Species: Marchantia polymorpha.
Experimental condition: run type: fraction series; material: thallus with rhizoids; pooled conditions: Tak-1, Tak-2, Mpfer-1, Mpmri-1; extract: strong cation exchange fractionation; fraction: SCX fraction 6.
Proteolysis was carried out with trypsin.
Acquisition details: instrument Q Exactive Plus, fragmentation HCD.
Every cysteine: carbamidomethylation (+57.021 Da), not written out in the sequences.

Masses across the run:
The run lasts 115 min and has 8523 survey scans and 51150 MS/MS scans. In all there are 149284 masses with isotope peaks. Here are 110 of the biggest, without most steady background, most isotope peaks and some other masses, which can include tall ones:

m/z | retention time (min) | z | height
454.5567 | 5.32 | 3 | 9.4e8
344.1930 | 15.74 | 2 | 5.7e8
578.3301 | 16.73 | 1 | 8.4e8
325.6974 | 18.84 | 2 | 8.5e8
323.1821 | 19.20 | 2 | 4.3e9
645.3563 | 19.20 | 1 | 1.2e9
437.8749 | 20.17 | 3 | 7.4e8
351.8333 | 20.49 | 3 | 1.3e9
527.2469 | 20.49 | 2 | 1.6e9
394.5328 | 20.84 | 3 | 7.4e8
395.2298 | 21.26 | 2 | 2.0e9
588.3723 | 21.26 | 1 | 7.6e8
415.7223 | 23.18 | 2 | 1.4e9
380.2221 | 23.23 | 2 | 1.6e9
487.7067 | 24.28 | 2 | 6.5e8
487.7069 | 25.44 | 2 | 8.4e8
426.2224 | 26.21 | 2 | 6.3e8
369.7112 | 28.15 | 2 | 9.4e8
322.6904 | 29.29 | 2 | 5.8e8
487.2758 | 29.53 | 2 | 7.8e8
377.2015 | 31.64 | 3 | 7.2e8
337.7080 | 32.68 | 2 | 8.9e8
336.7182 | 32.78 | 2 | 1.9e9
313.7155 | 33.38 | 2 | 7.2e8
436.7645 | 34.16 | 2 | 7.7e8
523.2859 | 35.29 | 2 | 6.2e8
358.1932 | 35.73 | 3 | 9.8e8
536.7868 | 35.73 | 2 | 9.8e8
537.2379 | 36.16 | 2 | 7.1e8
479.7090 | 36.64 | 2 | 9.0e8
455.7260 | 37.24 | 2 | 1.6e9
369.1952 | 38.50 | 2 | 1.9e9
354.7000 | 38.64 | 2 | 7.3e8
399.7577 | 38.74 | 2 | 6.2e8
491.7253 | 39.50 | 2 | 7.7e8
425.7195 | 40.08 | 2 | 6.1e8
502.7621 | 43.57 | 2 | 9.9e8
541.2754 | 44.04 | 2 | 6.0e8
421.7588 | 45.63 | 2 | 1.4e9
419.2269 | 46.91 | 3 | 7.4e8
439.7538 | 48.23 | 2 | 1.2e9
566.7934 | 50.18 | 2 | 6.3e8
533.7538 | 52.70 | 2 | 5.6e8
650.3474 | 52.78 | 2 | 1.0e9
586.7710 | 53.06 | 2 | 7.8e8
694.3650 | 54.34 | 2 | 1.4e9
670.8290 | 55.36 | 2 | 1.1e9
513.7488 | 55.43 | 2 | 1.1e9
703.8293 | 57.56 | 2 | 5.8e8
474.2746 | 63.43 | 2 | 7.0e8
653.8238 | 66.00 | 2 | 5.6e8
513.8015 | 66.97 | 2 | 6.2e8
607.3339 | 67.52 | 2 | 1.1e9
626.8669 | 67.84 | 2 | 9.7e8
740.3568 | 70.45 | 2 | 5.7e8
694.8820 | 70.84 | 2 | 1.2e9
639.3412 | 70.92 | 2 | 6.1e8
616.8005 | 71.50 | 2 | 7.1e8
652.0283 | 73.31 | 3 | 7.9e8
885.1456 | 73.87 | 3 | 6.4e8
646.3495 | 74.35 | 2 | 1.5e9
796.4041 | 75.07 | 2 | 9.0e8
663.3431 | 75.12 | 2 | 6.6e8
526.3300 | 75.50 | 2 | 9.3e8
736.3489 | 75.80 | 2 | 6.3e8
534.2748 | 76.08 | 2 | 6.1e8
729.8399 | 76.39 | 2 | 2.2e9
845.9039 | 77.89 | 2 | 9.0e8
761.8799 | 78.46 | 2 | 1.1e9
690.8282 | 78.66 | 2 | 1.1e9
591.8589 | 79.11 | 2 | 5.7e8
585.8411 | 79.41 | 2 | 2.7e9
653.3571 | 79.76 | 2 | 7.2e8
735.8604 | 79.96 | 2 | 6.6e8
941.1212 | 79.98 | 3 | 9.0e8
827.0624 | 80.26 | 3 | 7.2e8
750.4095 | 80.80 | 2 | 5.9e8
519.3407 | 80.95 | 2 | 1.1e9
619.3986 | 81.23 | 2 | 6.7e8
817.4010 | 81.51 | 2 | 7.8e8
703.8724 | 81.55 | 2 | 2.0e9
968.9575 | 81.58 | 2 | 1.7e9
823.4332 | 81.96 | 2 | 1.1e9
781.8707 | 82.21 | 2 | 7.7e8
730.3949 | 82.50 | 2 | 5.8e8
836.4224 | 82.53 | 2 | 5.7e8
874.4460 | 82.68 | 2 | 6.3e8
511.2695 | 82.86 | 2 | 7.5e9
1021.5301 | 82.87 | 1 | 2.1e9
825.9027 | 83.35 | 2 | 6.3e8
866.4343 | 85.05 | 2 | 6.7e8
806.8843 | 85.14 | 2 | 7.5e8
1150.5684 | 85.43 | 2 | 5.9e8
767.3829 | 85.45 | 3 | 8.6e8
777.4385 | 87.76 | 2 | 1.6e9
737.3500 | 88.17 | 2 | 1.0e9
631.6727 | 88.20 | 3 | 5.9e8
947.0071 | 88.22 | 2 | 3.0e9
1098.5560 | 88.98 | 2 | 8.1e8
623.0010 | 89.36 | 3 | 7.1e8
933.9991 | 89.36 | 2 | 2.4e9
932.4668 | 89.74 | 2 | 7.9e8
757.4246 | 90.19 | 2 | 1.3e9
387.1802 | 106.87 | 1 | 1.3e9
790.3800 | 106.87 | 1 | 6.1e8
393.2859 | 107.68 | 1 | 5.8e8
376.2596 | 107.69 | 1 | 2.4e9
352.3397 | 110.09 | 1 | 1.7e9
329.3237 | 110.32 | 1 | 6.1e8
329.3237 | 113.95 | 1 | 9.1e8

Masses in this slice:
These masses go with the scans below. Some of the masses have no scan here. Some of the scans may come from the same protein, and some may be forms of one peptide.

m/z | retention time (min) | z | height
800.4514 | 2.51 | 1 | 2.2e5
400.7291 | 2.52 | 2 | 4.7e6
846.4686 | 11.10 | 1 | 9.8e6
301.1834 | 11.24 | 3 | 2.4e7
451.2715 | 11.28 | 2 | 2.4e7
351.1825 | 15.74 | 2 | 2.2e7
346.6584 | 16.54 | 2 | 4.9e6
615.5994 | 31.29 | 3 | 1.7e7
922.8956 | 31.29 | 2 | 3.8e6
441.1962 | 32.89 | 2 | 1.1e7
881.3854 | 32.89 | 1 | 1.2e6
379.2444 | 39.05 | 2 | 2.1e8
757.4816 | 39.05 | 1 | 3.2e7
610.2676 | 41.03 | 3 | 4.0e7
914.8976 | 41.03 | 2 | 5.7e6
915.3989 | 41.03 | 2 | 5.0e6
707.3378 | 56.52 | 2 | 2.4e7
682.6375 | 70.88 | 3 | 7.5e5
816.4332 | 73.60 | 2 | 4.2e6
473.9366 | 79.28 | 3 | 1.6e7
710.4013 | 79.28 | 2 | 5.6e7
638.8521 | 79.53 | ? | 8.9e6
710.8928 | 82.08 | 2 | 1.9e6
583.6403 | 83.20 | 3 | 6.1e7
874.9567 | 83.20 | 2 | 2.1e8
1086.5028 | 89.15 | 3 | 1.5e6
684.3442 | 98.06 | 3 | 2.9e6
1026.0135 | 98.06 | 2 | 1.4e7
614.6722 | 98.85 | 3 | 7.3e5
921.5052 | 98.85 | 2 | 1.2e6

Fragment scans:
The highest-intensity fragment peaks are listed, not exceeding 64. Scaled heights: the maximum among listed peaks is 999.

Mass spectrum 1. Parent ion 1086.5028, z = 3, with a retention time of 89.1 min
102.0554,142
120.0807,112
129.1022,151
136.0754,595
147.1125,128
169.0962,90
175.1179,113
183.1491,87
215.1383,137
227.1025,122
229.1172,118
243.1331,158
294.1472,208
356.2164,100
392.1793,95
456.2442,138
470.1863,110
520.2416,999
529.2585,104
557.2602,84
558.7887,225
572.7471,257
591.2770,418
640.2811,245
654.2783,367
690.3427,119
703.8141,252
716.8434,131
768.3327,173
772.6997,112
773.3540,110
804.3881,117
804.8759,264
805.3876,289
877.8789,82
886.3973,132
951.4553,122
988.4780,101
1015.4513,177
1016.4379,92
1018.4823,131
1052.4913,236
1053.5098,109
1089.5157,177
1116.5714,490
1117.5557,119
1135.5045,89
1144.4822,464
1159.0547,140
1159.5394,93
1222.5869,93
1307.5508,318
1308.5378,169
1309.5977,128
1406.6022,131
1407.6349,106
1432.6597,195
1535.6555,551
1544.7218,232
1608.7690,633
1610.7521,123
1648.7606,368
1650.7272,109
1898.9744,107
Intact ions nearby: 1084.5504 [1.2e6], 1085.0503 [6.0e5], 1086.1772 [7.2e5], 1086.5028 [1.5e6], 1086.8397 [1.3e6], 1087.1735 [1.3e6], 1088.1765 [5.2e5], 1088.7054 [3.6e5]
Top hit: SGQFSHELEEYVEIPSDSGITFNVAPEM(ox)K picked at isotope +1
Reliability: 0.99
Next best: nothing close
From: phosphoglycerate mutase (2,3-diphosphoglycerate-independent) (AXG93_2528s1830, A0A176WRA1)
Fragment annotation: y1 = 147.1125, y2 = 294.1472, y4 = 520.2416, y5 = 591.2770, y6 = 690.3427, y7 = 804.3881, y8 = 951.4553, y9 = 1052.4913, y15 = 1608.7690, y15(2+) = 804.8759, b8 = 886.3973, b9 = 1015.4513, b10 = 1144.4822, b10(2+) = 572.7471, b11 = 1307.5508, b11(2+) = 654.2783, b12 = 1406.6022, b12(2+) = 703.8141, b13 = 1535.6555, b13(2+) = 768.3327, b14 = 1648.7606, y1-H2O = 129.1022, y4-CH4SO = 456.2442, y13-NH3 = 1407.6349, int. AP = 169.0962, int. IT = 215.1383, int. PE = 227.1025, int. VE = 229.1172, int. EL = 243.1331, int. EYV = 392.1793, immonium E = 102.0554, immonium F = 120.0807, immonium Y = 136.0754, y7 13C = 805.3876

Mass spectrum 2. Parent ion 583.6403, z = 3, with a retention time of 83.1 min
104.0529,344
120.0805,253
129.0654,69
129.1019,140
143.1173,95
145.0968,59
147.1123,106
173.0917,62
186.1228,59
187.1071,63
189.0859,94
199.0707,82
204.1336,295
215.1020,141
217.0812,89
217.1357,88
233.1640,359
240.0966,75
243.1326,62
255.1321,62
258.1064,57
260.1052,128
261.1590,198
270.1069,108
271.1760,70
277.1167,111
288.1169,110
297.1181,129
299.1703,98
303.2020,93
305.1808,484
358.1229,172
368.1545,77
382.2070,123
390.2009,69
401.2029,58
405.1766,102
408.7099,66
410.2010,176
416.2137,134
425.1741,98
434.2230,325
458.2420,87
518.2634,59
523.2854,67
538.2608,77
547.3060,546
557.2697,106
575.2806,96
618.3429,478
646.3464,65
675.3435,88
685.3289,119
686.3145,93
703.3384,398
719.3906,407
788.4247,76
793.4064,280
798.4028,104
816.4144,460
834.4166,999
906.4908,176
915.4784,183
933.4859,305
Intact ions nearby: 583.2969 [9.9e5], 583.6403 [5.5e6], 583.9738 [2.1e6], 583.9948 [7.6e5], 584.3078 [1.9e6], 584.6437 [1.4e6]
Top hit: IFEQGAGLVDTALETGK
Reliability: 0.99
Next best: nothing close
From: phosphoglycerate mutase (2,3-diphosphoglycerate-independent) (AXG93_2528s1830, A0A176WRA1)
Fragment annotation: y1 = 147.1123, y2 = 204.1336, y3 = 305.1808, y4 = 434.2230, y5 = 547.3060, y6 = 618.3429, y7 = 719.3906, y8 = 834.4166, y9 = 933.4859, b2 = 261.1590, b3 = 390.2009, b4 = 518.2634, b5 = 575.2806, b7 = 703.3384, b8 = 816.4144, y1-H2O = 129.1019, y2-H2O = 186.1228, y2-NH3 = 187.1071, y4-H2O = 416.2137, y8-H2O(2+) = 408.7099, y9-H2O(2+) = 458.2420, b5-H2O = 557.2697, b7-H2O = 685.3289, b7-NH3 = 686.3145, a2 = 233.1640, a7 = 675.3435, a8 = 788.4247, int. GA = 129.0654, int. TA-CO = 145.0968, int. TA = 173.0917, int. DT-CO = 189.0859, int. DT-H2O = 199.0707, int. VD = 215.1020, int. DT = 217.0812, int. EQ-H2O = 240.0966, int. LE = 243.1326, int. EQ = 258.1064, int. DTA-H2O = 270.1069, int. FE = 277.1167, int. DTA = 288.1169, int. GAGL = 299.1703, int. DTAL = 401.2029, int. FEQ = 405.1766, immonium F = 120.0805

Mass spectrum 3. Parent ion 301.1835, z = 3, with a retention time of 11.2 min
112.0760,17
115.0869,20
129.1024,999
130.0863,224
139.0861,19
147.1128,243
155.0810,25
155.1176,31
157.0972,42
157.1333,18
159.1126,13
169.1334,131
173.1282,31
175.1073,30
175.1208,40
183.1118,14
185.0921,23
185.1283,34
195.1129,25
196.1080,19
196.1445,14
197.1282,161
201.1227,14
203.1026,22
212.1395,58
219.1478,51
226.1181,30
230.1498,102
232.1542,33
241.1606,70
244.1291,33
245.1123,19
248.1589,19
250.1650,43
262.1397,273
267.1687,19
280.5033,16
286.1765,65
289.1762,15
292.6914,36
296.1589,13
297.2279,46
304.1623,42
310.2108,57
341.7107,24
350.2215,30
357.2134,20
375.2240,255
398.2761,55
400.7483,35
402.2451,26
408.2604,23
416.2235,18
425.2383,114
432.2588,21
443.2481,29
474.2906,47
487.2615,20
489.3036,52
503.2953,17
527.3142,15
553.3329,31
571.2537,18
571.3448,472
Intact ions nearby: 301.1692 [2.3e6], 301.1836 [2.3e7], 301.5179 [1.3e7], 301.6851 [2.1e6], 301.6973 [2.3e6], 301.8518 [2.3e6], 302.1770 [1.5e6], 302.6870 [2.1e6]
Top hit: TTKPVLDK
Reliability: 0.99
Next best: nothing close
From: phosphoglycerate mutase (2,3-diphosphoglycerate-independent) (AXG93_2528s1830, A0A176WRA1)
Fragment annotation: y1 = 147.1128, y2 = 262.1397, y3 = 375.2240, y4 = 474.2906, y5 = 571.3448, y5(2+) = 286.1765, y6(2+) = 350.2215, y7(2+) = 400.7483, b2 = 203.1026, b5 = 527.3142, y1-H2O = 129.1024, y1-NH3 = 130.0863, y2-H2O = 244.1291, y2-NH3 = 245.1123, y3-H2O = 357.2134, y5-H2O = 553.3329, y6-NH3(2+) = 341.7107, b2-H2O = 185.0921, b3-H2O(2+) = 157.0972, a2 = 175.1073, int. PV-CO = 169.1334, int. PV = 197.1282, int. TK-H2O = 212.1395, int. TK = 230.1498, int. PVL = 310.2108, int. PVLD = 425.2383

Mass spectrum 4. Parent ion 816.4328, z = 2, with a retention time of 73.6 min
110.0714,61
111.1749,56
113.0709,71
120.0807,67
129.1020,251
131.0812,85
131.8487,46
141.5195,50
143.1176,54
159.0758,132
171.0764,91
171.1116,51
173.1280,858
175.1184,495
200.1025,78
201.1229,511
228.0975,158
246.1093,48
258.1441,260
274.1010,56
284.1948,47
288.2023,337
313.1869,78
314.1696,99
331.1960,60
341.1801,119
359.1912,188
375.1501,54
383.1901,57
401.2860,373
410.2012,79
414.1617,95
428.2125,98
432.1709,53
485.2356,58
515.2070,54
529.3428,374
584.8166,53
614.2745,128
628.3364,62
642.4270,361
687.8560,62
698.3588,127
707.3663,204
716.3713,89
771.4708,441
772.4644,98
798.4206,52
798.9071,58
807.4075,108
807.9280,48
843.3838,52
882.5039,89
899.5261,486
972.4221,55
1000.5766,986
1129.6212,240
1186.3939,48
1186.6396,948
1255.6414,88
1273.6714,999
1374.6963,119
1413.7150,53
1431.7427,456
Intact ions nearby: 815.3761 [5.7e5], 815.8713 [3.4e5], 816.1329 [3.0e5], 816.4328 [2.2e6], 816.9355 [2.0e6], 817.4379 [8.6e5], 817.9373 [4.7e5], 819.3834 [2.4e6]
Top hit: SLGTSGETQELQIIR
Reliability: 0.99
Next best: nothing close
From: Suppressor of forked domain-containing protein (AXG93_2376s1050, A0A176VF68)
Fragment annotation: y1 = 175.1184, y2 = 288.2023, y3 = 401.2860, y4 = 529.3428, y5 = 642.4270, y6 = 771.4708, y7 = 899.5261, y8 = 1000.5766, y9 = 1129.6212, y10 = 1186.6396, y11 = 1273.6714, y12(2+) = 687.8560, y13 = 1431.7427, y13(2+) = 716.3713, b2 = 201.1229, b3 = 258.1441, b4 = 359.1912, y7-NH3 = 882.5039, y10-H2O(2+) = 584.8166, y11-H2O(2+) = 628.3364, y13-H2O(2+) = 707.3663, b4-H2O = 341.1801, b5-H2O = 428.2125, b6-H2O = 485.2356, b7-H2O = 614.2745, b9-H2O = 843.3838, b10-H2O = 972.4221, a2 = 173.1280, a4 = 331.1960, int. GT-CO = 131.0812, int. LG-CO = 143.1176, int. GT = 159.0758, int. LG = 171.1116, int. GTS-H2O = 228.0975, int. GTS = 246.1093, int. SGE = 274.1010, int. TSGE = 375.1501

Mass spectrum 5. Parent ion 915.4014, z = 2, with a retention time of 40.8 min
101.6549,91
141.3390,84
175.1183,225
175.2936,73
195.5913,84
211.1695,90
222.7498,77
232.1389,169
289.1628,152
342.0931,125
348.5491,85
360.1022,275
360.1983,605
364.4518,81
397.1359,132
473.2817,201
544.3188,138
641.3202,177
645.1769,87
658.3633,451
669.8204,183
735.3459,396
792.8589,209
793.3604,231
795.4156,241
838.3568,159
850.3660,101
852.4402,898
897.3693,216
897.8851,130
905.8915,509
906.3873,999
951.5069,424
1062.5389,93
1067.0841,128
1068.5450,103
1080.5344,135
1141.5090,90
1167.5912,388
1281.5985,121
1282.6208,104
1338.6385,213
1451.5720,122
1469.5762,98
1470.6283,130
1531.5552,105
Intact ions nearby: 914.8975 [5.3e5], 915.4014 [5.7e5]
Top hit: EDDMGNSEVGHNALGAGR picked at isotope +1
Reliability: 0.99
Next best: nothing close
From: phosphoglycerate mutase (2,3-diphosphoglycerate-independent) (AXG93_2528s1830, A0A176WRA1)
Fragment annotation: y1 = 175.1183, y2 = 232.1389, y4 = 360.1983, y5 = 473.2817, y6 = 544.3188, y7 = 658.3633, y8 = 795.4156, y9 = 852.4402, y10 = 951.5069, y11 = 1080.5344, y12 = 1167.5912, y13(2+) = 641.3202, y14 = 1338.6385, y14(2+) = 669.8204, y15(2+) = 735.3459, y16(2+) = 792.8589, y17(2+) = 850.3660, b3 = 360.1022, b14 = 1469.5762, y11-H2O = 1062.5389, b3-H2O = 342.0931, b6-NH3 = 645.1769, b14-H2O = 1451.5720, precursor-H2O(2+) = 905.8915, precursor-NH3(2+) = 906.3873, y16(2+) 13C = 793.3604

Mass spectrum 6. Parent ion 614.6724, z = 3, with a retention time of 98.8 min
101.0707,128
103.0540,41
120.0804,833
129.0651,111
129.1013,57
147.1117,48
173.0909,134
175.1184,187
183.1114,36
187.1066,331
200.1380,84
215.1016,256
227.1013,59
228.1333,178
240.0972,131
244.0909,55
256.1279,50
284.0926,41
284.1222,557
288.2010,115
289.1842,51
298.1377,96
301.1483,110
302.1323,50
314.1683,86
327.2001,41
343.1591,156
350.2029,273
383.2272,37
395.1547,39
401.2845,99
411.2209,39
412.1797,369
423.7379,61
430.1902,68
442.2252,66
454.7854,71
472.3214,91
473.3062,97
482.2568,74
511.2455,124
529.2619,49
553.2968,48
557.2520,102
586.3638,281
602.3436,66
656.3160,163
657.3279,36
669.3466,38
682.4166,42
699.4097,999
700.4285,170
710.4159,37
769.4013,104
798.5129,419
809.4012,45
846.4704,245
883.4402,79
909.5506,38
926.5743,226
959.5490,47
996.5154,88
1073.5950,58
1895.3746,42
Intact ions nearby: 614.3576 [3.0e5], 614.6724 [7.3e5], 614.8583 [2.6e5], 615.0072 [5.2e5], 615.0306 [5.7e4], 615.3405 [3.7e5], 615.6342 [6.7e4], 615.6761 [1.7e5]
Top hit: DVVQDVINIFPEALAAK
Reliability: 0.99
Next best: nothing close
From: Uncharacterized protein (AXG93_3309s1500, A0A176W5P5)
Fragment annotation: y1 = 147.1117, y3 = 289.1842, y5 = 473.3062, y6 = 602.3436, y7 = 699.4097, y7(2+) = 350.2029, y8 = 846.4704, y8(2+) = 423.7379, y9 = 959.5490, y10 = 1073.5950, b2 = 215.1016, b3 = 314.1683, b4 = 442.2252, b5 = 557.2520, b6 = 656.3160, b7 = 769.4013, b8 = 883.4402, b9 = 996.5154, y1-H2O = 129.1013, y2-H2O = 200.1380, a2 = 187.1066, a5 = 529.2619, int. PE = 227.1013, int. VQ = 228.1333, int. QD = 244.0909, int. PEA = 298.1377, int. VVQ = 327.2001, int. VQD = 343.1591, int. PEAL = 411.2209, int. PEALA = 482.2568, int. PEALAA = 553.2968, immonium Q = 101.0707, immonium F = 120.0804

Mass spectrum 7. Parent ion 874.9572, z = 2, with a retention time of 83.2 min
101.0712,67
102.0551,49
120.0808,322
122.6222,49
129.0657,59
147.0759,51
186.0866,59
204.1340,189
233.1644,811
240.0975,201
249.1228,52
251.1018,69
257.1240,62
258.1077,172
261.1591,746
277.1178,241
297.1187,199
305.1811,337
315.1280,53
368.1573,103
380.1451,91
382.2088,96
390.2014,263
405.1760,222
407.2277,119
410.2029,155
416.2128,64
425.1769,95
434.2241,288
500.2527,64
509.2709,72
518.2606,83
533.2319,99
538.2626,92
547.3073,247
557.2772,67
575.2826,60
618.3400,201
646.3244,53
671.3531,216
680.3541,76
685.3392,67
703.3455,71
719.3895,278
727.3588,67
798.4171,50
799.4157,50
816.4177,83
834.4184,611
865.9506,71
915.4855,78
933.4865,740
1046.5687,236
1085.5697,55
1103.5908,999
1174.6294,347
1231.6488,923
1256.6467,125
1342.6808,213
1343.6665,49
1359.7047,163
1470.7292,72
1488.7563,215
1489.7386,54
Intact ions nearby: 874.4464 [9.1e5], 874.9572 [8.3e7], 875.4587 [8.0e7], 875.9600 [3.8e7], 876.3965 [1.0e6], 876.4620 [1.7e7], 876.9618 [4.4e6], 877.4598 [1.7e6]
Same neutral mass as scan 2, at another charge and at about the same time. Shared peaks include scan 2's y2, y3, y4, y5, y6, y7, y8 and y9.
Top hit: IFEQGAGLVDTALETGK
Reliability: 0.99
Next best: nothing close
From: phosphoglycerate mutase (2,3-diphosphoglycerate-independent) (AXG93_2528s1830, A0A176WRA1)
Fragment annotation: y2 = 204.1340, y3 = 305.1811, y4 = 434.2241, y5 = 547.3073, y6 = 618.3400, y7 = 719.3895, y8 = 834.4184, y9 = 933.4865, y10 = 1046.5687, y11 = 1103.5908, y12 = 1174.6294, y13 = 1231.6488, y14 = 1359.7047, y14(2+) = 680.3541, y15 = 1488.7563, b2 = 261.1591, b3 = 390.2014, b4 = 518.2606, b5 = 575.2826, b6 = 646.3244, b7 = 703.3455, b8 = 816.4177, b9 = 915.4855, y4-H2O = 416.2128, y14-NH3 = 1342.6808, y14-H2O(2+) = 671.3531, y15-H2O = 1470.7292, b4-H2O = 500.2527, b8-H2O = 798.4171, a2 = 233.1644, precursor-H2O(2+) = 865.9506, int. GA = 129.0657, int. QG = 186.0866, int. EQ-H2O = 240.0975, int. FE-CO = 249.1228, int. QGA = 257.1240, int. EQ = 258.1077, int. FE = 277.1178, int. EQG-H2O = 297.1187, int. EQG = 315.1280, int. FEQ = 405.1760, immonium Q = 101.0712, immonium E = 102.0551, immonium F = 120.0808, b8-H2O 13C = 799.4157

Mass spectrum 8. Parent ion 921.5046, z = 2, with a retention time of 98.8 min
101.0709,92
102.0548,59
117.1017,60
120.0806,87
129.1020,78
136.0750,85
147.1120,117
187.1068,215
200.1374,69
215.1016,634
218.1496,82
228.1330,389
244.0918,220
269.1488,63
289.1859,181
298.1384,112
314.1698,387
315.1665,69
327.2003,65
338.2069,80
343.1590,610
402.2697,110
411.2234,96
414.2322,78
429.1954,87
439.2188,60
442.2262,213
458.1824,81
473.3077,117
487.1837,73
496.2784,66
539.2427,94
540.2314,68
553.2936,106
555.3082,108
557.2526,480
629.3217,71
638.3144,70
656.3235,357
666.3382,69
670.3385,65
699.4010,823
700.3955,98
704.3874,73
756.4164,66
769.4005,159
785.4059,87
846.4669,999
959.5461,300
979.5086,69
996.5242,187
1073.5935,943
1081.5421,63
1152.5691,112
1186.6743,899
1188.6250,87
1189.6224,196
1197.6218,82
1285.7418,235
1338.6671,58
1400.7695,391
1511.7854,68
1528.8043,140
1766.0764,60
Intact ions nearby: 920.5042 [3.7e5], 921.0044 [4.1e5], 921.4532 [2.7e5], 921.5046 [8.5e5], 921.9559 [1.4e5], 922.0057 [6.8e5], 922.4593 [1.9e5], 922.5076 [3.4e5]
Same neutral mass as scan 6, at another charge and at about the same time. Shared peaks include scan 6's b9, y1, y3, y5, y7, y8, y9 and y10.
Top hit: DVVQDVINIFPEALAAK
Reliability: 0.99
Next best: nothing close
From: Uncharacterized protein (AXG93_3309s1500, A0A176W5P5)
Fragment annotation: y1 = 147.1120, y2 = 218.1496, y3 = 289.1859, y4 = 402.2697, y5 = 473.3077, y7 = 699.4010, y8 = 846.4669, y9 = 959.5461, y10 = 1073.5935, y11 = 1186.6743, y12 = 1285.7418, y13 = 1400.7695, b2 = 215.1016, b3 = 314.1698, b4 = 442.2262, b5 = 557.2526, b6 = 656.3235, b7 = 769.4005, b9 = 996.5242, y1-H2O = 129.1020, y2-H2O = 200.1374, y14-NH3 = 1511.7854, b5-H2O = 539.2427, b5-NH3 = 540.2314, b6-H2O = 638.3144, b9-NH3 = 979.5086, a2 = 187.1068, a4 = 414.2322, int. VQ = 228.1330, int. QD = 244.0918, int. PEA = 298.1384, int. VVQ = 327.2003, int. VQD = 343.1590, int. PEAL = 411.2234, int. PEALAA = 553.2936, immonium Q = 101.0709, immonium E = 102.0548, immonium F = 120.0806

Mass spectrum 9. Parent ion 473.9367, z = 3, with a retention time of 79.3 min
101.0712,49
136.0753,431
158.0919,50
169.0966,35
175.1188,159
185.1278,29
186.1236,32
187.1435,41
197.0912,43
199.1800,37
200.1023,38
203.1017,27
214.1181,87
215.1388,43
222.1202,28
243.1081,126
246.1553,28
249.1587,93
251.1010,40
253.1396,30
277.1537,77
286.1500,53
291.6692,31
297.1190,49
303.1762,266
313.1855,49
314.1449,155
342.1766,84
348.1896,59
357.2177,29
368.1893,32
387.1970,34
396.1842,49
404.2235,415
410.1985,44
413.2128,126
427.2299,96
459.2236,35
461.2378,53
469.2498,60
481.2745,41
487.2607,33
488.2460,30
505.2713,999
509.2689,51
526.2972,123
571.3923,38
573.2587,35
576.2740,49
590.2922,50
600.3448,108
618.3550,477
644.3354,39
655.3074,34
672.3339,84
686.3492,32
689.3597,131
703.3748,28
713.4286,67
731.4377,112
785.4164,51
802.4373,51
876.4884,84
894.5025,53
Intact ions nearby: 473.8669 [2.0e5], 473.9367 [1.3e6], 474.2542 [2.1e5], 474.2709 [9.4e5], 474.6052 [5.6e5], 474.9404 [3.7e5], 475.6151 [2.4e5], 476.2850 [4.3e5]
Top hit: VNQAIYLLTTGAR
Reliability: 0.99
Next best: nothing close
From: Small ribosomal subunit protein uS7 domain-containing protein (AXG93_1550s1160, A0A176WQ19)
Fragment annotation: y1 = 175.1188, y2 = 246.1553, y3 = 303.1762, y4 = 404.2235, y5 = 505.2713, y5(2+) = 253.1396, y6 = 618.3550, y7 = 731.4377, y8 = 894.5025, b2 = 214.1181, b3 = 342.1766, b4 = 413.2128, b5 = 526.2972, b6 = 689.3597, b7 = 802.4373, y1-NH3 = 158.0919, y3-NH3 = 286.1500, y4-NH3 = 387.1970, y5-H2O = 487.2607, y5-NH3 = 488.2460, y6-H2O = 600.3448, y7-H2O = 713.4286, y7-H2O(2+) = 357.2177, y8-H2O = 876.4884, b2-NH3 = 197.0912, b4-NH3 = 396.1842, b5-NH3 = 509.2689, b6-NH3 = 672.3339, b7-NH3 = 785.4164, a2 = 186.1236, int. AI = 185.1278, int. LT-CO = 187.1435, int. QA = 200.1023, int. TT = 203.1017, int. LT = 215.1388, int. NQ = 243.1081, int. IY-CO = 249.1587, int. IY = 277.1537, int. QAI = 313.1855, int. NQA = 314.1449, int. AIY = 348.1896, int. NQAI = 427.2299, immonium Q = 101.0712, immonium Y = 136.0753

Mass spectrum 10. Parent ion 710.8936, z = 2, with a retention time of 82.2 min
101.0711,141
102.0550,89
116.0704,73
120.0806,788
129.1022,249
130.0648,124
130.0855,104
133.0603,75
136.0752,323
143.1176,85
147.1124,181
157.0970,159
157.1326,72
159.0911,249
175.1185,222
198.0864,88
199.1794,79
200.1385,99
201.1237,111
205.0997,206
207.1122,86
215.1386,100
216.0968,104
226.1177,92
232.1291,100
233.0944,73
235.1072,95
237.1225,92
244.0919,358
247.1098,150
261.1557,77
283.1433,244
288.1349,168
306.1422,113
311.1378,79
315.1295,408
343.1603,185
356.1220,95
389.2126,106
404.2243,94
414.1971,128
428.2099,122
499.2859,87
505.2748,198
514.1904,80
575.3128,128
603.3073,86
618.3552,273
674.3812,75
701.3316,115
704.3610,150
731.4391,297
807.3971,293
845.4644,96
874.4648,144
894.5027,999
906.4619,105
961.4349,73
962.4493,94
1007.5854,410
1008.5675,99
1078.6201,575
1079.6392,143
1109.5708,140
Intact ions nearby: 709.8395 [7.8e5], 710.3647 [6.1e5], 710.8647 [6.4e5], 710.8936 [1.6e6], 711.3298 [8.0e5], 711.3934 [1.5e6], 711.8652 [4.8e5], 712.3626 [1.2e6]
Compared with scan 9, the neutral mass is about 0.98 Da heavier. Recurring here: scan 9's y1, y4, y5, y6, y7 and y8. Shifted by that mass: scan 9's b3 to 343.1603, b4 to 414.1971.
Top hit: VN(deam)QAIYLLTTGAR
Reliability: 0.95
Next best: nothing close
From: Small ribosomal subunit protein uS7 domain-containing protein (AXG93_1550s1160, A0A176WQ19)
Fragment annotation: y1 = 175.1185, y4 = 404.2243, y5 = 505.2748, y6 = 618.3552, y7 = 731.4391, y8 = 894.5027, y9 = 1007.5854, y10 = 1078.6201, b3 = 343.1603, b4 = 414.1971, int. N(deam)QA = 315.1295, int. N(deam)QAI = 428.2099, immonium Q = 101.0711, immonium Y = 136.0752

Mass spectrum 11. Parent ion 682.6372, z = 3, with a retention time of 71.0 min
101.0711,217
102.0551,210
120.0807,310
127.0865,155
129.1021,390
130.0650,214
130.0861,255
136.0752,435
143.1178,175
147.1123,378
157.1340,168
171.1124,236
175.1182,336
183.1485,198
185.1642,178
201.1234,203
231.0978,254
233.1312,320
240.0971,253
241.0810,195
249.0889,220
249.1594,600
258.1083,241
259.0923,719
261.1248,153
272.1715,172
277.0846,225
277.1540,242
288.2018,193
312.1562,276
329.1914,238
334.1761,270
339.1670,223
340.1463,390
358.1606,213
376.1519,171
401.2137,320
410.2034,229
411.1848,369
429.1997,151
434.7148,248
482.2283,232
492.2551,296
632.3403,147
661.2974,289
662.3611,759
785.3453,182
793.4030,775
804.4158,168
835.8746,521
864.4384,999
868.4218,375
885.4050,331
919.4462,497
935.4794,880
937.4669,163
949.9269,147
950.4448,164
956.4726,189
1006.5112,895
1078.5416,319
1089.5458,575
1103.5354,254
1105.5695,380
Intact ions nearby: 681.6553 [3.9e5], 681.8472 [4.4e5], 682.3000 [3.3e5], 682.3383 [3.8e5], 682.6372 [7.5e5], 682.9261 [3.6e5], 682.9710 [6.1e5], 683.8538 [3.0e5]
Top hit: M(ox)EVTMDRYEN(deam)DWNVVK
Reliability: 0.40
Next best: M(ox)EVTMDRYENDWN(deam)VVK [0.35]
From: phosphoglycerate mutase (2,3-diphosphoglycerate-independent) (AXG93_2528s1830, A0A176WRA1), if the peptide is right
Fragment annotation (top candidate): y1 = 147.1123, y12(2+) = 785.3453, y13(2+) = 835.8746, y14(2+) = 885.4050, y15(2+) = 949.9269, b2 = 277.0846, b3 = 376.1519, y1-H2O = 129.1021, y1-NH3 = 130.0861, b3-CH4SO = 312.1562, a2 = 249.0889, precursor-CH4SO(3+) = 661.2974, immonium E = 102.0551, immonium Y = 136.0752

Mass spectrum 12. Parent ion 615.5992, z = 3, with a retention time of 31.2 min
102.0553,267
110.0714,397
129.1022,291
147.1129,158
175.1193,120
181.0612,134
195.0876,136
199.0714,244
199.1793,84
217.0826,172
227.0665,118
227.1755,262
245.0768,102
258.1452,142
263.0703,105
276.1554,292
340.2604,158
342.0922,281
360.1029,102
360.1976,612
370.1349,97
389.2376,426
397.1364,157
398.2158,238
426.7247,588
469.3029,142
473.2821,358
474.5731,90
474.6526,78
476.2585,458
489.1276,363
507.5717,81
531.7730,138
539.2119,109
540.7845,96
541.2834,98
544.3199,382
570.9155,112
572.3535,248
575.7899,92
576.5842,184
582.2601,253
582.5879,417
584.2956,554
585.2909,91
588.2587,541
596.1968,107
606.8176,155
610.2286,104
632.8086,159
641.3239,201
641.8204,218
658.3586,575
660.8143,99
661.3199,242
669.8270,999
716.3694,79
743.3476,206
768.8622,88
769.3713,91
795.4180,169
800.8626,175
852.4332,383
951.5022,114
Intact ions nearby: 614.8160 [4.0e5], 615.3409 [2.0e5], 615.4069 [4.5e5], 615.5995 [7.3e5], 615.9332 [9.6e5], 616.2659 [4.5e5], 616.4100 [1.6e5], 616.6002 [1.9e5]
Top hit: EDDM(ox)GNSEVGHNALGAGR
Reliability: 0.99
Next best: nothing close
From: phosphoglycerate mutase (2,3-diphosphoglycerate-independent) (AXG93_2528s1830, A0A176WRA1)
Fragment annotation: y1 = 175.1193, y4 = 360.1976, y5 = 473.2821, y6 = 544.3199, y7 = 658.3586, y8 = 795.4180, y8(2+) = 398.2158, y9 = 852.4332, y9(2+) = 426.7247, y10 = 951.5022, y10(2+) = 476.2585, y11(2+) = 540.7845, y12(2+) = 584.2956, y13(2+) = 641.3239, y14(2+) = 669.8270, y15(2+) = 743.3476, y16(2+) = 800.8626, b2 = 245.0768, b3 = 360.1029, y11-H2O(2+) = 531.7730, y12-NH3(2+) = 575.7899, y13-NH3(2+) = 632.8086, y14-H2O(2+) = 660.8143, y14-NH3(2+) = 661.3199, y16-CH4SO(2+) = 768.8622, b2-H2O = 227.0665, b3-H2O = 342.0922, b4-H2O = 489.1276, a1 = 102.0553, a2 = 217.0826, int. GH = 195.0876, int. DM(ox) = 263.0703, immonium H = 110.0714, y11(2+) 13C = 541.2834, y13(2+) 13C = 641.8204

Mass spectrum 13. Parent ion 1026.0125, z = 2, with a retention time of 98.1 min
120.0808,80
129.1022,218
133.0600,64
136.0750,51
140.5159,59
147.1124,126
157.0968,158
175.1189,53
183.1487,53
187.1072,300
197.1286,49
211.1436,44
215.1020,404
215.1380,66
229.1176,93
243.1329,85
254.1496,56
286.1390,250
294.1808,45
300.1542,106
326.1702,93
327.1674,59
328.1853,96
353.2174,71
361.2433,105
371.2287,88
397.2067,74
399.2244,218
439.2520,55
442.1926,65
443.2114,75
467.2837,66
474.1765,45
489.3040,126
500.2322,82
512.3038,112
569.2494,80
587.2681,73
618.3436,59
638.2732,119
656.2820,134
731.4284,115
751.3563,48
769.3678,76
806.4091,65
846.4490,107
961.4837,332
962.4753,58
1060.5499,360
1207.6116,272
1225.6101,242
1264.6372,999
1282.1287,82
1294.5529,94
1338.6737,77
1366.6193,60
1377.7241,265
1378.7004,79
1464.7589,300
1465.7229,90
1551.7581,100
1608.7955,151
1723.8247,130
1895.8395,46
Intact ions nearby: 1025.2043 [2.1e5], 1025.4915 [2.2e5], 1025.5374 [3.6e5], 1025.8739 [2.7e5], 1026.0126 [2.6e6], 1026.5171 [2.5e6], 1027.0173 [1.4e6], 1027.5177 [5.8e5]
Top hit: DVLDGSSLGFVDDLEQTLK
Reliability: 0.99
Next best: nothing close
From: phosphoglycerate mutase (2,3-diphosphoglycerate-independent) (AXG93_2528s1830, A0A176WRA1)
Fragment annotation: y1 = 147.1124, y3 = 361.2433, y4 = 489.3040, y5 = 618.3436, y6 = 731.4284, y7 = 846.4490, y8 = 961.4837, y9 = 1060.5499, y10 = 1207.6116, y11 = 1264.6372, y12 = 1377.7241, y13 = 1464.7589, y15 = 1608.7955, y16 = 1723.8247, b2 = 215.1020, b3 = 328.1853, b4 = 443.2114, b5 = 500.2322, b6 = 587.2681, y1-H2O = 129.1022, b6-H2O = 569.2494, b7-H2O = 656.2820, b8-H2O = 769.3678, a2 = 187.1072, int. TL-H2O = 197.1286, int. TL = 215.1380, int. LD = 229.1176, int. LE = 243.1329, int. LDG = 286.1390, immonium F = 120.0808

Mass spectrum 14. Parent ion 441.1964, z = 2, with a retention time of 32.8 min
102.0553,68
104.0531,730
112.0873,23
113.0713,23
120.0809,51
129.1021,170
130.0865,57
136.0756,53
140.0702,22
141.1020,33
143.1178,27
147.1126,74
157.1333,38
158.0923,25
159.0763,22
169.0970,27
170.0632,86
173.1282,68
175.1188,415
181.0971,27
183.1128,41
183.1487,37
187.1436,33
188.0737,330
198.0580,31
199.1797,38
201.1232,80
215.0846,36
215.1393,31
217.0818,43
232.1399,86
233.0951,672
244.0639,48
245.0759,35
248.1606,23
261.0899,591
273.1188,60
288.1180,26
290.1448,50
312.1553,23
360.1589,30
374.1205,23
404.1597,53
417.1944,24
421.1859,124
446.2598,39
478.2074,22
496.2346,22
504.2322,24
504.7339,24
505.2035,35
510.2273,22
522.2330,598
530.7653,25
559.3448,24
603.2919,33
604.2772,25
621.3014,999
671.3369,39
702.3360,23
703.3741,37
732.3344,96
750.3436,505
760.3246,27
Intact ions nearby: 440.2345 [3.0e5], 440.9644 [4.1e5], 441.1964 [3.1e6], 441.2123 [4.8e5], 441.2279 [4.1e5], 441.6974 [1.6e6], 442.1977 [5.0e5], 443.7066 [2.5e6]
Top hit: MEVTMDR
Reliability: 0.99
Next best: nothing close
From: phosphoglycerate mutase (2,3-diphosphoglycerate-independent) (AXG93_2528s1830, A0A176WRA1)
Fragment annotation: y1 = 175.1188, y2 = 290.1448, y3 = 421.1859, y4 = 522.2330, y5 = 621.3014, y6 = 750.3436, b2 = 261.0899, b3 = 360.1589, y1-NH3 = 158.0923, y2-NH3 = 273.1188, y3-NH3 = 404.1597, y4-NH3 = 505.2035, y5-H2O = 603.2919, y5-NH3 = 604.2772, y6-H2O = 732.3344, a2 = 233.0951, int. VT-CO = 173.1282, int. VT-H2O = 183.1128, int. VT = 201.1232, immonium E = 102.0553, immonium M = 104.0531, immonium R-NH3 = 112.0873

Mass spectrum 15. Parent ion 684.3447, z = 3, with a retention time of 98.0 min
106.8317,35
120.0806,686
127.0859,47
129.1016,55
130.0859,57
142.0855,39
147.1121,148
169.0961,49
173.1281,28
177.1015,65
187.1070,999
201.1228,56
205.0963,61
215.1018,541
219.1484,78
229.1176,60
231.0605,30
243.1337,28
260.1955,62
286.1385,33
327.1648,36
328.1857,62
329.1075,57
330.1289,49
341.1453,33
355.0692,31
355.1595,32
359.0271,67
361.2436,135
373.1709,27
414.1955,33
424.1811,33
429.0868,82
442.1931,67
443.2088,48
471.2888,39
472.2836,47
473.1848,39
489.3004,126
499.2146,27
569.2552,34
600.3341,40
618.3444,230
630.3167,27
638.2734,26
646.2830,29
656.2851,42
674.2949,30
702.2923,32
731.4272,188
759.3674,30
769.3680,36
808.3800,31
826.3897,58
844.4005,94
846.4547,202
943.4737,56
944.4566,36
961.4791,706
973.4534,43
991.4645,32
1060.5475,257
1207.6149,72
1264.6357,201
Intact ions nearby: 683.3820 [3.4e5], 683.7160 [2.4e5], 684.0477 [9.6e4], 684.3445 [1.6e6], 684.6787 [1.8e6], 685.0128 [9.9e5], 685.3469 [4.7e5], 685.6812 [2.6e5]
The same neutral mass as scan 13, in a different charge state and at about the same time. Recurring here: scan 13's y4, y5, y6, y7, y8, y9, y10 and y11.
Top hit: DVLDGSSLGFVDDLEQTLK
Reliability: 0.99
Next best: nothing close
From: phosphoglycerate mutase (2,3-diphosphoglycerate-independent) (AXG93_2528s1830, A0A176WRA1)
Fragment annotation: y1 = 147.1121, y2 = 260.1955, y3 = 361.2436, y4 = 489.3004, y5 = 618.3444, y6 = 731.4272, y7 = 846.4547, y8 = 961.4791, y9 = 1060.5475, y10 = 1207.6149, y11 = 1264.6357, b2 = 215.1018, b3 = 328.1857, b4 = 443.2088, b7 = 674.2949, b9 = 844.4005, b10 = 991.4645, y1-H2O = 129.1016, y1-NH3 = 130.0859, y4-H2O = 471.2888, y5-H2O = 600.3341, y8-H2O = 943.4737, y8-NH3 = 944.4566, b6-H2O = 569.2552, b7-H2O = 656.2851, b8-H2O = 769.3680, b9-H2O = 826.3897, b10-H2O = 973.4534, a2 = 187.1070, int. SL-CO = 173.1281, int. GF-CO = 177.1015, int. SL = 201.1228, int. GF = 205.0963, int. LD = 229.1176, int. DD = 231.0605, int. LE = 243.1337, int. LDG = 286.1385, int. VDD = 330.1289, int. LDGS = 373.1709, int. DDLE = 473.1848, immonium F = 120.0806

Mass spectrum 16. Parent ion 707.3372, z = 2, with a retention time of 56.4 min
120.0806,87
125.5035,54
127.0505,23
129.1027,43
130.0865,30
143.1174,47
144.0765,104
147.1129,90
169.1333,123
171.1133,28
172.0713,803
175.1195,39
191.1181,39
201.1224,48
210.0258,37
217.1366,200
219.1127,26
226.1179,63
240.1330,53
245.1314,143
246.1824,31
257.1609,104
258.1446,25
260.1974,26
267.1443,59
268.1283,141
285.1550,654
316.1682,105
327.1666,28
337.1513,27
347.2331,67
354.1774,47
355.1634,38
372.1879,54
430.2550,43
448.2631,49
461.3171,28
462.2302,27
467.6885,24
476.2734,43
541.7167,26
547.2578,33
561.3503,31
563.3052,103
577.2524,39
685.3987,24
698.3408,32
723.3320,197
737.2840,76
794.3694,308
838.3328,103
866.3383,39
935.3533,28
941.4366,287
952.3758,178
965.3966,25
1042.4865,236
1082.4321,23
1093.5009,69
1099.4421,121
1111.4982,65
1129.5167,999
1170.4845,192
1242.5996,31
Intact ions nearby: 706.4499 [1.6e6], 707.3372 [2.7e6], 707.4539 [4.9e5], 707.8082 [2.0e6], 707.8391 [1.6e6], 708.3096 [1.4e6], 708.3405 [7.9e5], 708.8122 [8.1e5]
Top hit: NGISTFACSETVK
Reliability: 0.99
Next best: nothing close
From: phosphoglycerate mutase (2,3-diphosphoglycerate-independent) (AXG93_2528s1830, A0A176WRA1)
Fragment annotation: y1 = 147.1129, y2 = 246.1824, y3 = 347.2331, y4 = 476.2734, y5 = 563.3052, y6 = 723.3320, y7 = 794.3694, y8 = 941.4366, y9 = 1042.4865, y10 = 1129.5167, y11 = 1242.5996, b2 = 172.0713, b3 = 285.1550, b4 = 372.1879, y1-H2O = 129.1027, y1-NH3 = 130.0865, y10-H2O = 1111.4982, b3-H2O = 267.1443, b3-NH3 = 268.1283, b4-H2O = 354.1774, b4-NH3 = 355.1634, a2 = 144.0765, a3 = 257.1609, int. GI-CO = 143.1174, int. GI = 171.1133, int. FA-CO = 191.1181, int. IS = 201.1224, int. FA = 219.1127, int. GIS-H2O = 240.1330, int. GIS = 258.1446, immonium F = 120.0806
Likely co-fragmented peptide: LMAFNTCDDATR/2 at m/z 707.81, with y1 = 175.1195, b2 = 245.1314, b3 = 316.1682, y4 = 462.2302, y5 = 577.2524, y6 = 737.2840, y7 = 838.3328, y8 = 952.3758, y9 = 1099.4421, y10 = 1170.4845

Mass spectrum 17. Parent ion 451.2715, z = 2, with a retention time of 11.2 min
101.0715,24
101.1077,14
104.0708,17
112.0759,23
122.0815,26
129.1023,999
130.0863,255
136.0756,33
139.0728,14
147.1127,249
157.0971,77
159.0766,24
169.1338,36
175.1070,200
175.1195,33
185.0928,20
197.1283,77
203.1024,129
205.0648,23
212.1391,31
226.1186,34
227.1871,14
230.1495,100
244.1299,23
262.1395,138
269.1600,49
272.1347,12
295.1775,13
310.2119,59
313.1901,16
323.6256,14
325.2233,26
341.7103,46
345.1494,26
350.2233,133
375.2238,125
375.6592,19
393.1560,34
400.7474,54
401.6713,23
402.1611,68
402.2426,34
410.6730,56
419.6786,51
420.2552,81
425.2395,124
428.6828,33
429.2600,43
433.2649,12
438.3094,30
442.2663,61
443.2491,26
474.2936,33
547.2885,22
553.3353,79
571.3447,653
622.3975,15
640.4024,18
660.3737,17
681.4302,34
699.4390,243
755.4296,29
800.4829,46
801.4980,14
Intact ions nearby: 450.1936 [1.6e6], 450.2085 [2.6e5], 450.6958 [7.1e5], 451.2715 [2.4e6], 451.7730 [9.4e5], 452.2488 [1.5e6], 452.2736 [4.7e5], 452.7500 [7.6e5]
The same neutral mass as scan 3, at another charge and at about the same time. Shared peaks include scan 3's b2, y1, y2, y3, y4, y5, y6(2+) and y7(2+).
Top hit: TTKPVLDK
Reliability: 0.99
Next best: nothing close
From: phosphoglycerate mutase (2,3-diphosphoglycerate-independent) (AXG93_2528s1830, A0A176WRA1)
Fragment annotation: y1 = 147.1127, y2 = 262.1395, y3 = 375.2238, y4 = 474.2936, y5 = 571.3447, y6 = 699.4390, y6(2+) = 350.2233, y7 = 800.4829, y7(2+) = 400.7474, b2 = 203.1024, b6 = 640.4024, b7 = 755.4296, y1-H2O = 129.1023, y1-NH3 = 130.0863, y2-H2O = 244.1299, y5-H2O = 553.3353, y6-H2O = 681.4302, y6-NH3(2+) = 341.7103, b2-H2O = 185.0928, b3-H2O = 313.1901, b6-H2O = 622.3975, a2 = 175.1070, precursor-H2O(2+) = 442.2663, int. PV-CO = 169.1338, int. PV = 197.1283, int. TK-H2O = 212.1391, int. TK = 230.1495, int. PVL = 310.2119, int. KPV = 325.2233, int. PVLD = 425.2395, int. KPVL = 438.3094, immonium K = 101.1077

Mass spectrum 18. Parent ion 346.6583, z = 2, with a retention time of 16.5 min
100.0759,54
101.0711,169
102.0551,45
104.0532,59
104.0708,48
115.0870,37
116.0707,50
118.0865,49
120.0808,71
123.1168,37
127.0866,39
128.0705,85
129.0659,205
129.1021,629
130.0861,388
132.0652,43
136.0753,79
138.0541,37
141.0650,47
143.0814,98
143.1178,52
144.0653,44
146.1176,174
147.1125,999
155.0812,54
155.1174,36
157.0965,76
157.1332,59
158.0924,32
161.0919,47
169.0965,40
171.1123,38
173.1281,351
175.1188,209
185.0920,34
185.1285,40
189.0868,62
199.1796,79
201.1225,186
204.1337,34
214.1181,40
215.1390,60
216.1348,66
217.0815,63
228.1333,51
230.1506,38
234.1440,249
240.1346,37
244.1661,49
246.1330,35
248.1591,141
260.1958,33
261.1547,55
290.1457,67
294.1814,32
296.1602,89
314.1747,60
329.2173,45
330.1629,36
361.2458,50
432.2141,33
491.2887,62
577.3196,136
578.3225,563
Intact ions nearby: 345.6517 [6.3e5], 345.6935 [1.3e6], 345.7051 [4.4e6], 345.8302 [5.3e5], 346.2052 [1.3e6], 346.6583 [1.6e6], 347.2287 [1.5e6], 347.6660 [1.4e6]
Top hit: none found

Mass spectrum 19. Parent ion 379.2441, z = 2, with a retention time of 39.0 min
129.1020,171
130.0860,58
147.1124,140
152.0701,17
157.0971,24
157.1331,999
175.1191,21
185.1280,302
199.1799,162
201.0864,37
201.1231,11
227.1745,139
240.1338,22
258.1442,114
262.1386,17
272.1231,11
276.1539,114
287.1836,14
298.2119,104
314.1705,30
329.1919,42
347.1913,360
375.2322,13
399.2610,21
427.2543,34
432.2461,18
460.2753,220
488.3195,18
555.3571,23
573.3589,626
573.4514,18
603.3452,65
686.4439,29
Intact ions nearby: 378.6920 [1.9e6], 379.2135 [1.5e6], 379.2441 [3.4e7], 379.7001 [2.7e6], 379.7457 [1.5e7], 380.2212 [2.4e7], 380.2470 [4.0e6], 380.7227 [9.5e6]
Top hit: AILIAEK
Reliability: 0.99
Next best: nothing close
From: phosphoglycerate mutase (2,3-diphosphoglycerate-independent) (AXG93_2528s1830, A0A176WRA1)
Fragment annotation: y1 = 147.1124, y2 = 276.1539, y3 = 347.1913, y4 = 460.2753, y5 = 573.3589, y5(2+) = 287.1836, y6 = 686.4439, b2 = 185.1280, b3 = 298.2119, y1-H2O = 129.1020, y1-NH3 = 130.0860, y2-H2O = 258.1442, a2 = 157.1331, int. IL-CO = 199.1799, int. AE = 201.0864, int. IL = 227.1745, int. IAE = 314.1705, int. LIAE = 427.2543

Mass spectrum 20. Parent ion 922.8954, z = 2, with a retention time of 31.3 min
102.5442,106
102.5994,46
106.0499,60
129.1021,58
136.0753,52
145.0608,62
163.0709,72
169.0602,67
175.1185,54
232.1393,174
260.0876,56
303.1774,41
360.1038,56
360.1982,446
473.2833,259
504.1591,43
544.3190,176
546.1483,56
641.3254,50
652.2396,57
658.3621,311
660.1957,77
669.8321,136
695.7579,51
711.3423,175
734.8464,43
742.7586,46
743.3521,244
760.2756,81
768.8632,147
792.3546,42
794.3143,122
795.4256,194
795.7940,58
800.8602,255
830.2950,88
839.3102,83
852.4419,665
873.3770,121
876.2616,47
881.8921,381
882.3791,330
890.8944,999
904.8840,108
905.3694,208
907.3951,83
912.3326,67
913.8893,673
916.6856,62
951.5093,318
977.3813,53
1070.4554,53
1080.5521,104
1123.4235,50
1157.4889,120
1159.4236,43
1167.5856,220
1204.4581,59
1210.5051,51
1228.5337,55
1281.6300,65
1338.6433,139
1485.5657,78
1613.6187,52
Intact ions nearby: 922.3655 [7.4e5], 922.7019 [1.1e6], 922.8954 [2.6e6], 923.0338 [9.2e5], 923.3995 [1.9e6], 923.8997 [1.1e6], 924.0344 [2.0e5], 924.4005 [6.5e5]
The same neutral mass as scan 12, in a different charge state and at about the same time. Shared peaks include scan 12's y6, y7, y8, y9, y10, y14(2+), y15(2+) and y16(2+).
Top hit: EDDM(ox)GNSEVGHNALGAGR
Reliability: 0.99
Next best: nothing close
From: phosphoglycerate mutase (2,3-diphosphoglycerate-independent) (AXG93_2528s1830, A0A176WRA1)
Fragment annotation: y1 = 175.1185, y2 = 232.1393, y3 = 303.1774, y4 = 360.1982, y5 = 473.2833, y6 = 544.3190, y7 = 658.3621, y8 = 795.4256, y9 = 852.4419, y10 = 951.5093, y11 = 1080.5521, y12 = 1167.5856, y13 = 1281.6300, y14 = 1338.6433, y14(2+) = 669.8321, y15(2+) = 743.3521, y16(2+) = 800.8602, b3 = 360.1038, y15-CH4SO(2+) = 711.3423, y16-CH4SO(2+) = 768.8632, y16-NH3(2+) = 792.3546, b5-H2O = 546.1483, b6-H2O = 660.1957, b8-H2O = 876.2616, b11-CH4SO = 1123.4235, precursor-CH4SO(2+) = 890.8944, precursor-H2O(2+) = 913.8893

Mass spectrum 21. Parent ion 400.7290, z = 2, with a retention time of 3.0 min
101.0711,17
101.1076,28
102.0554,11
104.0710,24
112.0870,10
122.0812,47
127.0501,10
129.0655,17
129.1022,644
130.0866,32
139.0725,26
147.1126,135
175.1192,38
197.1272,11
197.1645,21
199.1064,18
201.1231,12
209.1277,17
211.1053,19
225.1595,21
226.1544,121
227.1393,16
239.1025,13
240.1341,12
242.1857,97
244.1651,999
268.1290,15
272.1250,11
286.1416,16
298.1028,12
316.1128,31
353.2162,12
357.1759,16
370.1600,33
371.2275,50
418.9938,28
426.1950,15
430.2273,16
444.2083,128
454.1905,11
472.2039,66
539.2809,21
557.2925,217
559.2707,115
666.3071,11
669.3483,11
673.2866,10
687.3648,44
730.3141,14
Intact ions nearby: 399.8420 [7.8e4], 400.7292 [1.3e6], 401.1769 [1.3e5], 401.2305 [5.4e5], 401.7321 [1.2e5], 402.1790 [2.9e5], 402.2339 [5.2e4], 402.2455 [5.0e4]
Top hit: LKEADPK
Reliability: 0.99
Next best: nothing close
From: phosphoglycerate mutase (2,3-diphosphoglycerate-independent) (AXG93_2528s1830, A0A176WRA1)
Fragment annotation: y1 = 147.1126, y2 = 244.1651, y4 = 430.2273, y5 = 559.2707, y6 = 687.3648, b2 = 242.1857, b3 = 371.2275, b5 = 557.2925, y1-H2O = 129.1022, y1-NH3 = 130.0866, y2-H2O = 226.1544, y2-NH3 = 227.1393, y6-H2O = 669.3483, b2-NH3 = 225.1595, b3-H2O = 353.2162, b5-H2O = 539.2809, int. EAD-H2O = 298.1028, int. EAD = 316.1128, int. KEAD = 444.2083, immonium K = 101.1076, immonium E = 102.0554

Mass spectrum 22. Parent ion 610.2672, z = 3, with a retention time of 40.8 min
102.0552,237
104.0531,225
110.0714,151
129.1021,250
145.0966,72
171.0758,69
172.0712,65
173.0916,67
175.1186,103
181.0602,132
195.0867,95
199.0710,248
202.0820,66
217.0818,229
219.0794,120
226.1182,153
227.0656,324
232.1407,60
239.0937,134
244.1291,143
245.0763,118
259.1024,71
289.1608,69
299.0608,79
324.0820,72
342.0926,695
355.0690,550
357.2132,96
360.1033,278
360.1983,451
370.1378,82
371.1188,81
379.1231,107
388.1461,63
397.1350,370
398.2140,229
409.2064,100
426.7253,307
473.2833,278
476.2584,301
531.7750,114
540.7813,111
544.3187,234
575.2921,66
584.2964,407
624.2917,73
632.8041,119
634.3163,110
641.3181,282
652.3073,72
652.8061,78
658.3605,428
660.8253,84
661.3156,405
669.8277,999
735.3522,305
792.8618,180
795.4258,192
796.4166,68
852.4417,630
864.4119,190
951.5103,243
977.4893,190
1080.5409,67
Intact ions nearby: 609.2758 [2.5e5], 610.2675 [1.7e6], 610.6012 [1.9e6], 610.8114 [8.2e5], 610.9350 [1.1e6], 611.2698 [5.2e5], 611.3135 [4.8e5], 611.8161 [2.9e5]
Compared with scan 12, the neutral mass is about 16.00 Da lighter. Recurring here: scan 12's y9, y9(2+), y10, y10(2+), y11(2+), y12(2+), y13(2+) and y14(2+). Shifted by that mass, divided by the ion's charge: that scan's y15(2+) to 735.3522, y16(2+) to 792.8618.
Top hit: EDDMGNSEVGHNALGAGR
Reliability: 0.99
Next best: nothing close
From: phosphoglycerate mutase (2,3-diphosphoglycerate-independent) (AXG93_2528s1830, A0A176WRA1)
Fragment annotation: y1 = 175.1186, y2 = 232.1407, y4 = 360.1983, y5 = 473.2833, y6 = 544.3187, y7 = 658.3605, y8 = 795.4258, y8(2+) = 398.2140, y9 = 852.4417, y9(2+) = 426.7253, y10 = 951.5103, y10(2+) = 476.2584, y11(2+) = 540.7813, y12(2+) = 584.2964, y13(2+) = 641.3181, y14(2+) = 669.8277, y15(2+) = 735.3522, y16(2+) = 792.8618, b2 = 245.0763, b3 = 360.1033, y11-H2O(2+) = 531.7750, y12-H2O(2+) = 575.2921, y13-NH3(2+) = 632.8041, y14-H2O(2+) = 660.8253, y14-NH3(2+) = 661.3156, b2-H2O = 227.0656, b3-H2O = 342.0926, a1 = 102.0552, a2 = 217.0818, int. GN = 172.0712, int. GH = 195.0867, int. NS = 202.0820, int. GNS = 259.1024, int. GNSE = 388.1461, immonium M = 104.0531, immonium H = 110.0714
Likely co-fragmented peptide: DKIETPDQFK/2 at m/z 610.81, with b2 = 244.1291, b3 = 357.2132, y5 = 634.3163, y7 = 864.4119, y8 = 977.4893

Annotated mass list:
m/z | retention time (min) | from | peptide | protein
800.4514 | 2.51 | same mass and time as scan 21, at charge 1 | LKEADPK | phosphoglycerate mutase (2,3-diphosphoglycerate-independent) (A0A176WRA1)
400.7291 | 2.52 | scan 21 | LKEADPK | phosphoglycerate mutase (2,3-diphosphoglycerate-independent) (A0A176WRA1)
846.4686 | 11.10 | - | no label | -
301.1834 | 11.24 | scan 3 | TTKPVLDK | phosphoglycerate mutase (2,3-diphosphoglycerate-independent) (A0A176WRA1)
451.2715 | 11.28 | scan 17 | TTKPVLDK | phosphoglycerate mutase (2,3-diphosphoglycerate-independent) (A0A176WRA1)
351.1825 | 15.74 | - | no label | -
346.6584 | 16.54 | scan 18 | no label | -
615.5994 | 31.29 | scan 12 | EDDM(ox)GNSEVGHNALGAGR | phosphoglycerate mutase (2,3-diphosphoglycerate-independent) (A0A176WRA1)
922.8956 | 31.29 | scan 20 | EDDM(ox)GNSEVGHNALGAGR | phosphoglycerate mutase (2,3-diphosphoglycerate-independent) (A0A176WRA1)
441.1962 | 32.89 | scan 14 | MEVTMDR | phosphoglycerate mutase (2,3-diphosphoglycerate-independent) (A0A176WRA1)
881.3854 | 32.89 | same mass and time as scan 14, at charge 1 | MEVTMDR | phosphoglycerate mutase (2,3-diphosphoglycerate-independent) (A0A176WRA1)
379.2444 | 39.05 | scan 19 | AILIAEK | phosphoglycerate mutase (2,3-diphosphoglycerate-independent) (A0A176WRA1)
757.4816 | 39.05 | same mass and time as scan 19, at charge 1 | AILIAEK | phosphoglycerate mutase (2,3-diphosphoglycerate-independent) (A0A176WRA1)
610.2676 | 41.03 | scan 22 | EDDMGNSEVGHNALGAGR | phosphoglycerate mutase (2,3-diphosphoglycerate-independent) (A0A176WRA1)
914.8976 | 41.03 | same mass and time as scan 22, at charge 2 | EDDMGNSEVGHNALGAGR | phosphoglycerate mutase (2,3-diphosphoglycerate-independent) (A0A176WRA1)
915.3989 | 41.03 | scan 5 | EDDMGNSEVGHNALGAGR picked at isotope +1 | phosphoglycerate mutase (2,3-diphosphoglycerate-independent) (A0A176WRA1)
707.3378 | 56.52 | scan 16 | NGISTFACSETVK | phosphoglycerate mutase (2,3-diphosphoglycerate-independent) (A0A176WRA1)
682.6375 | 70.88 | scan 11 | M(ox)EVTMDRYEN(deam)DWNVVK (only a guess) | phosphoglycerate mutase (2,3-diphosphoglycerate-independent) (A0A176WRA1), if the peptide is right
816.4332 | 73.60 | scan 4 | SLGTSGETQELQIIR | Suppressor of forked domain-containing protein (A0A176VF68)
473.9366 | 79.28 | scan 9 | VNQAIYLLTTGAR | Small ribosomal subunit protein uS7 domain-containing protein (A0A176WQ19)
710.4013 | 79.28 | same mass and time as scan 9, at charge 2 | VNQAIYLLTTGAR | Small ribosomal subunit protein uS7 domain-containing protein (A0A176WQ19)
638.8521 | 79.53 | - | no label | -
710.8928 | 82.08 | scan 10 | VN(deam)QAIYLLTTGAR | Small ribosomal subunit protein uS7 domain-containing protein (A0A176WQ19)
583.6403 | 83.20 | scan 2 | IFEQGAGLVDTALETGK | phosphoglycerate mutase (2,3-diphosphoglycerate-independent) (A0A176WRA1)
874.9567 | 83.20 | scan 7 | IFEQGAGLVDTALETGK | phosphoglycerate mutase (2,3-diphosphoglycerate-independent) (A0A176WRA1)
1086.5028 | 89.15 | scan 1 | SGQFSHELEEYVEIPSDSGITFNVAPEM(ox)K picked at isotope +1 | phosphoglycerate mutase (2,3-diphosphoglycerate-independent) (A0A176WRA1)
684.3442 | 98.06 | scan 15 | DVLDGSSLGFVDDLEQTLK | phosphoglycerate mutase (2,3-diphosphoglycerate-independent) (A0A176WRA1)
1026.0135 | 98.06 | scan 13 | DVLDGSSLGFVDDLEQTLK | phosphoglycerate mutase (2,3-diphosphoglycerate-independent) (A0A176WRA1)
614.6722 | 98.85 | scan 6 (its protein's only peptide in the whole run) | DVVQDVINIFPEALAAK | Uncharacterized protein (A0A176W5P5) (rests on one peptide)
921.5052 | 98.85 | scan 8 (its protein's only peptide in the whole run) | DVVQDVINIFPEALAAK | Uncharacterized protein (A0A176W5P5) (rests on one peptide)

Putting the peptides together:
- Scans 1, 2, 3, 5, 7, 12, 13, 14, 15, 16, 17, 19, 20, 21 and 22: 9 peptides of phosphoglycerate mutase (2,3-diphosphoglycerate-independent) (AXG93_2528s1830, A0A176WRA1). These scans cover residues 71-105, 167-185, 203-209, 243-249, 346-358, 371-406 and 482-489 of its 567 residues. Scan 11 may belong here too.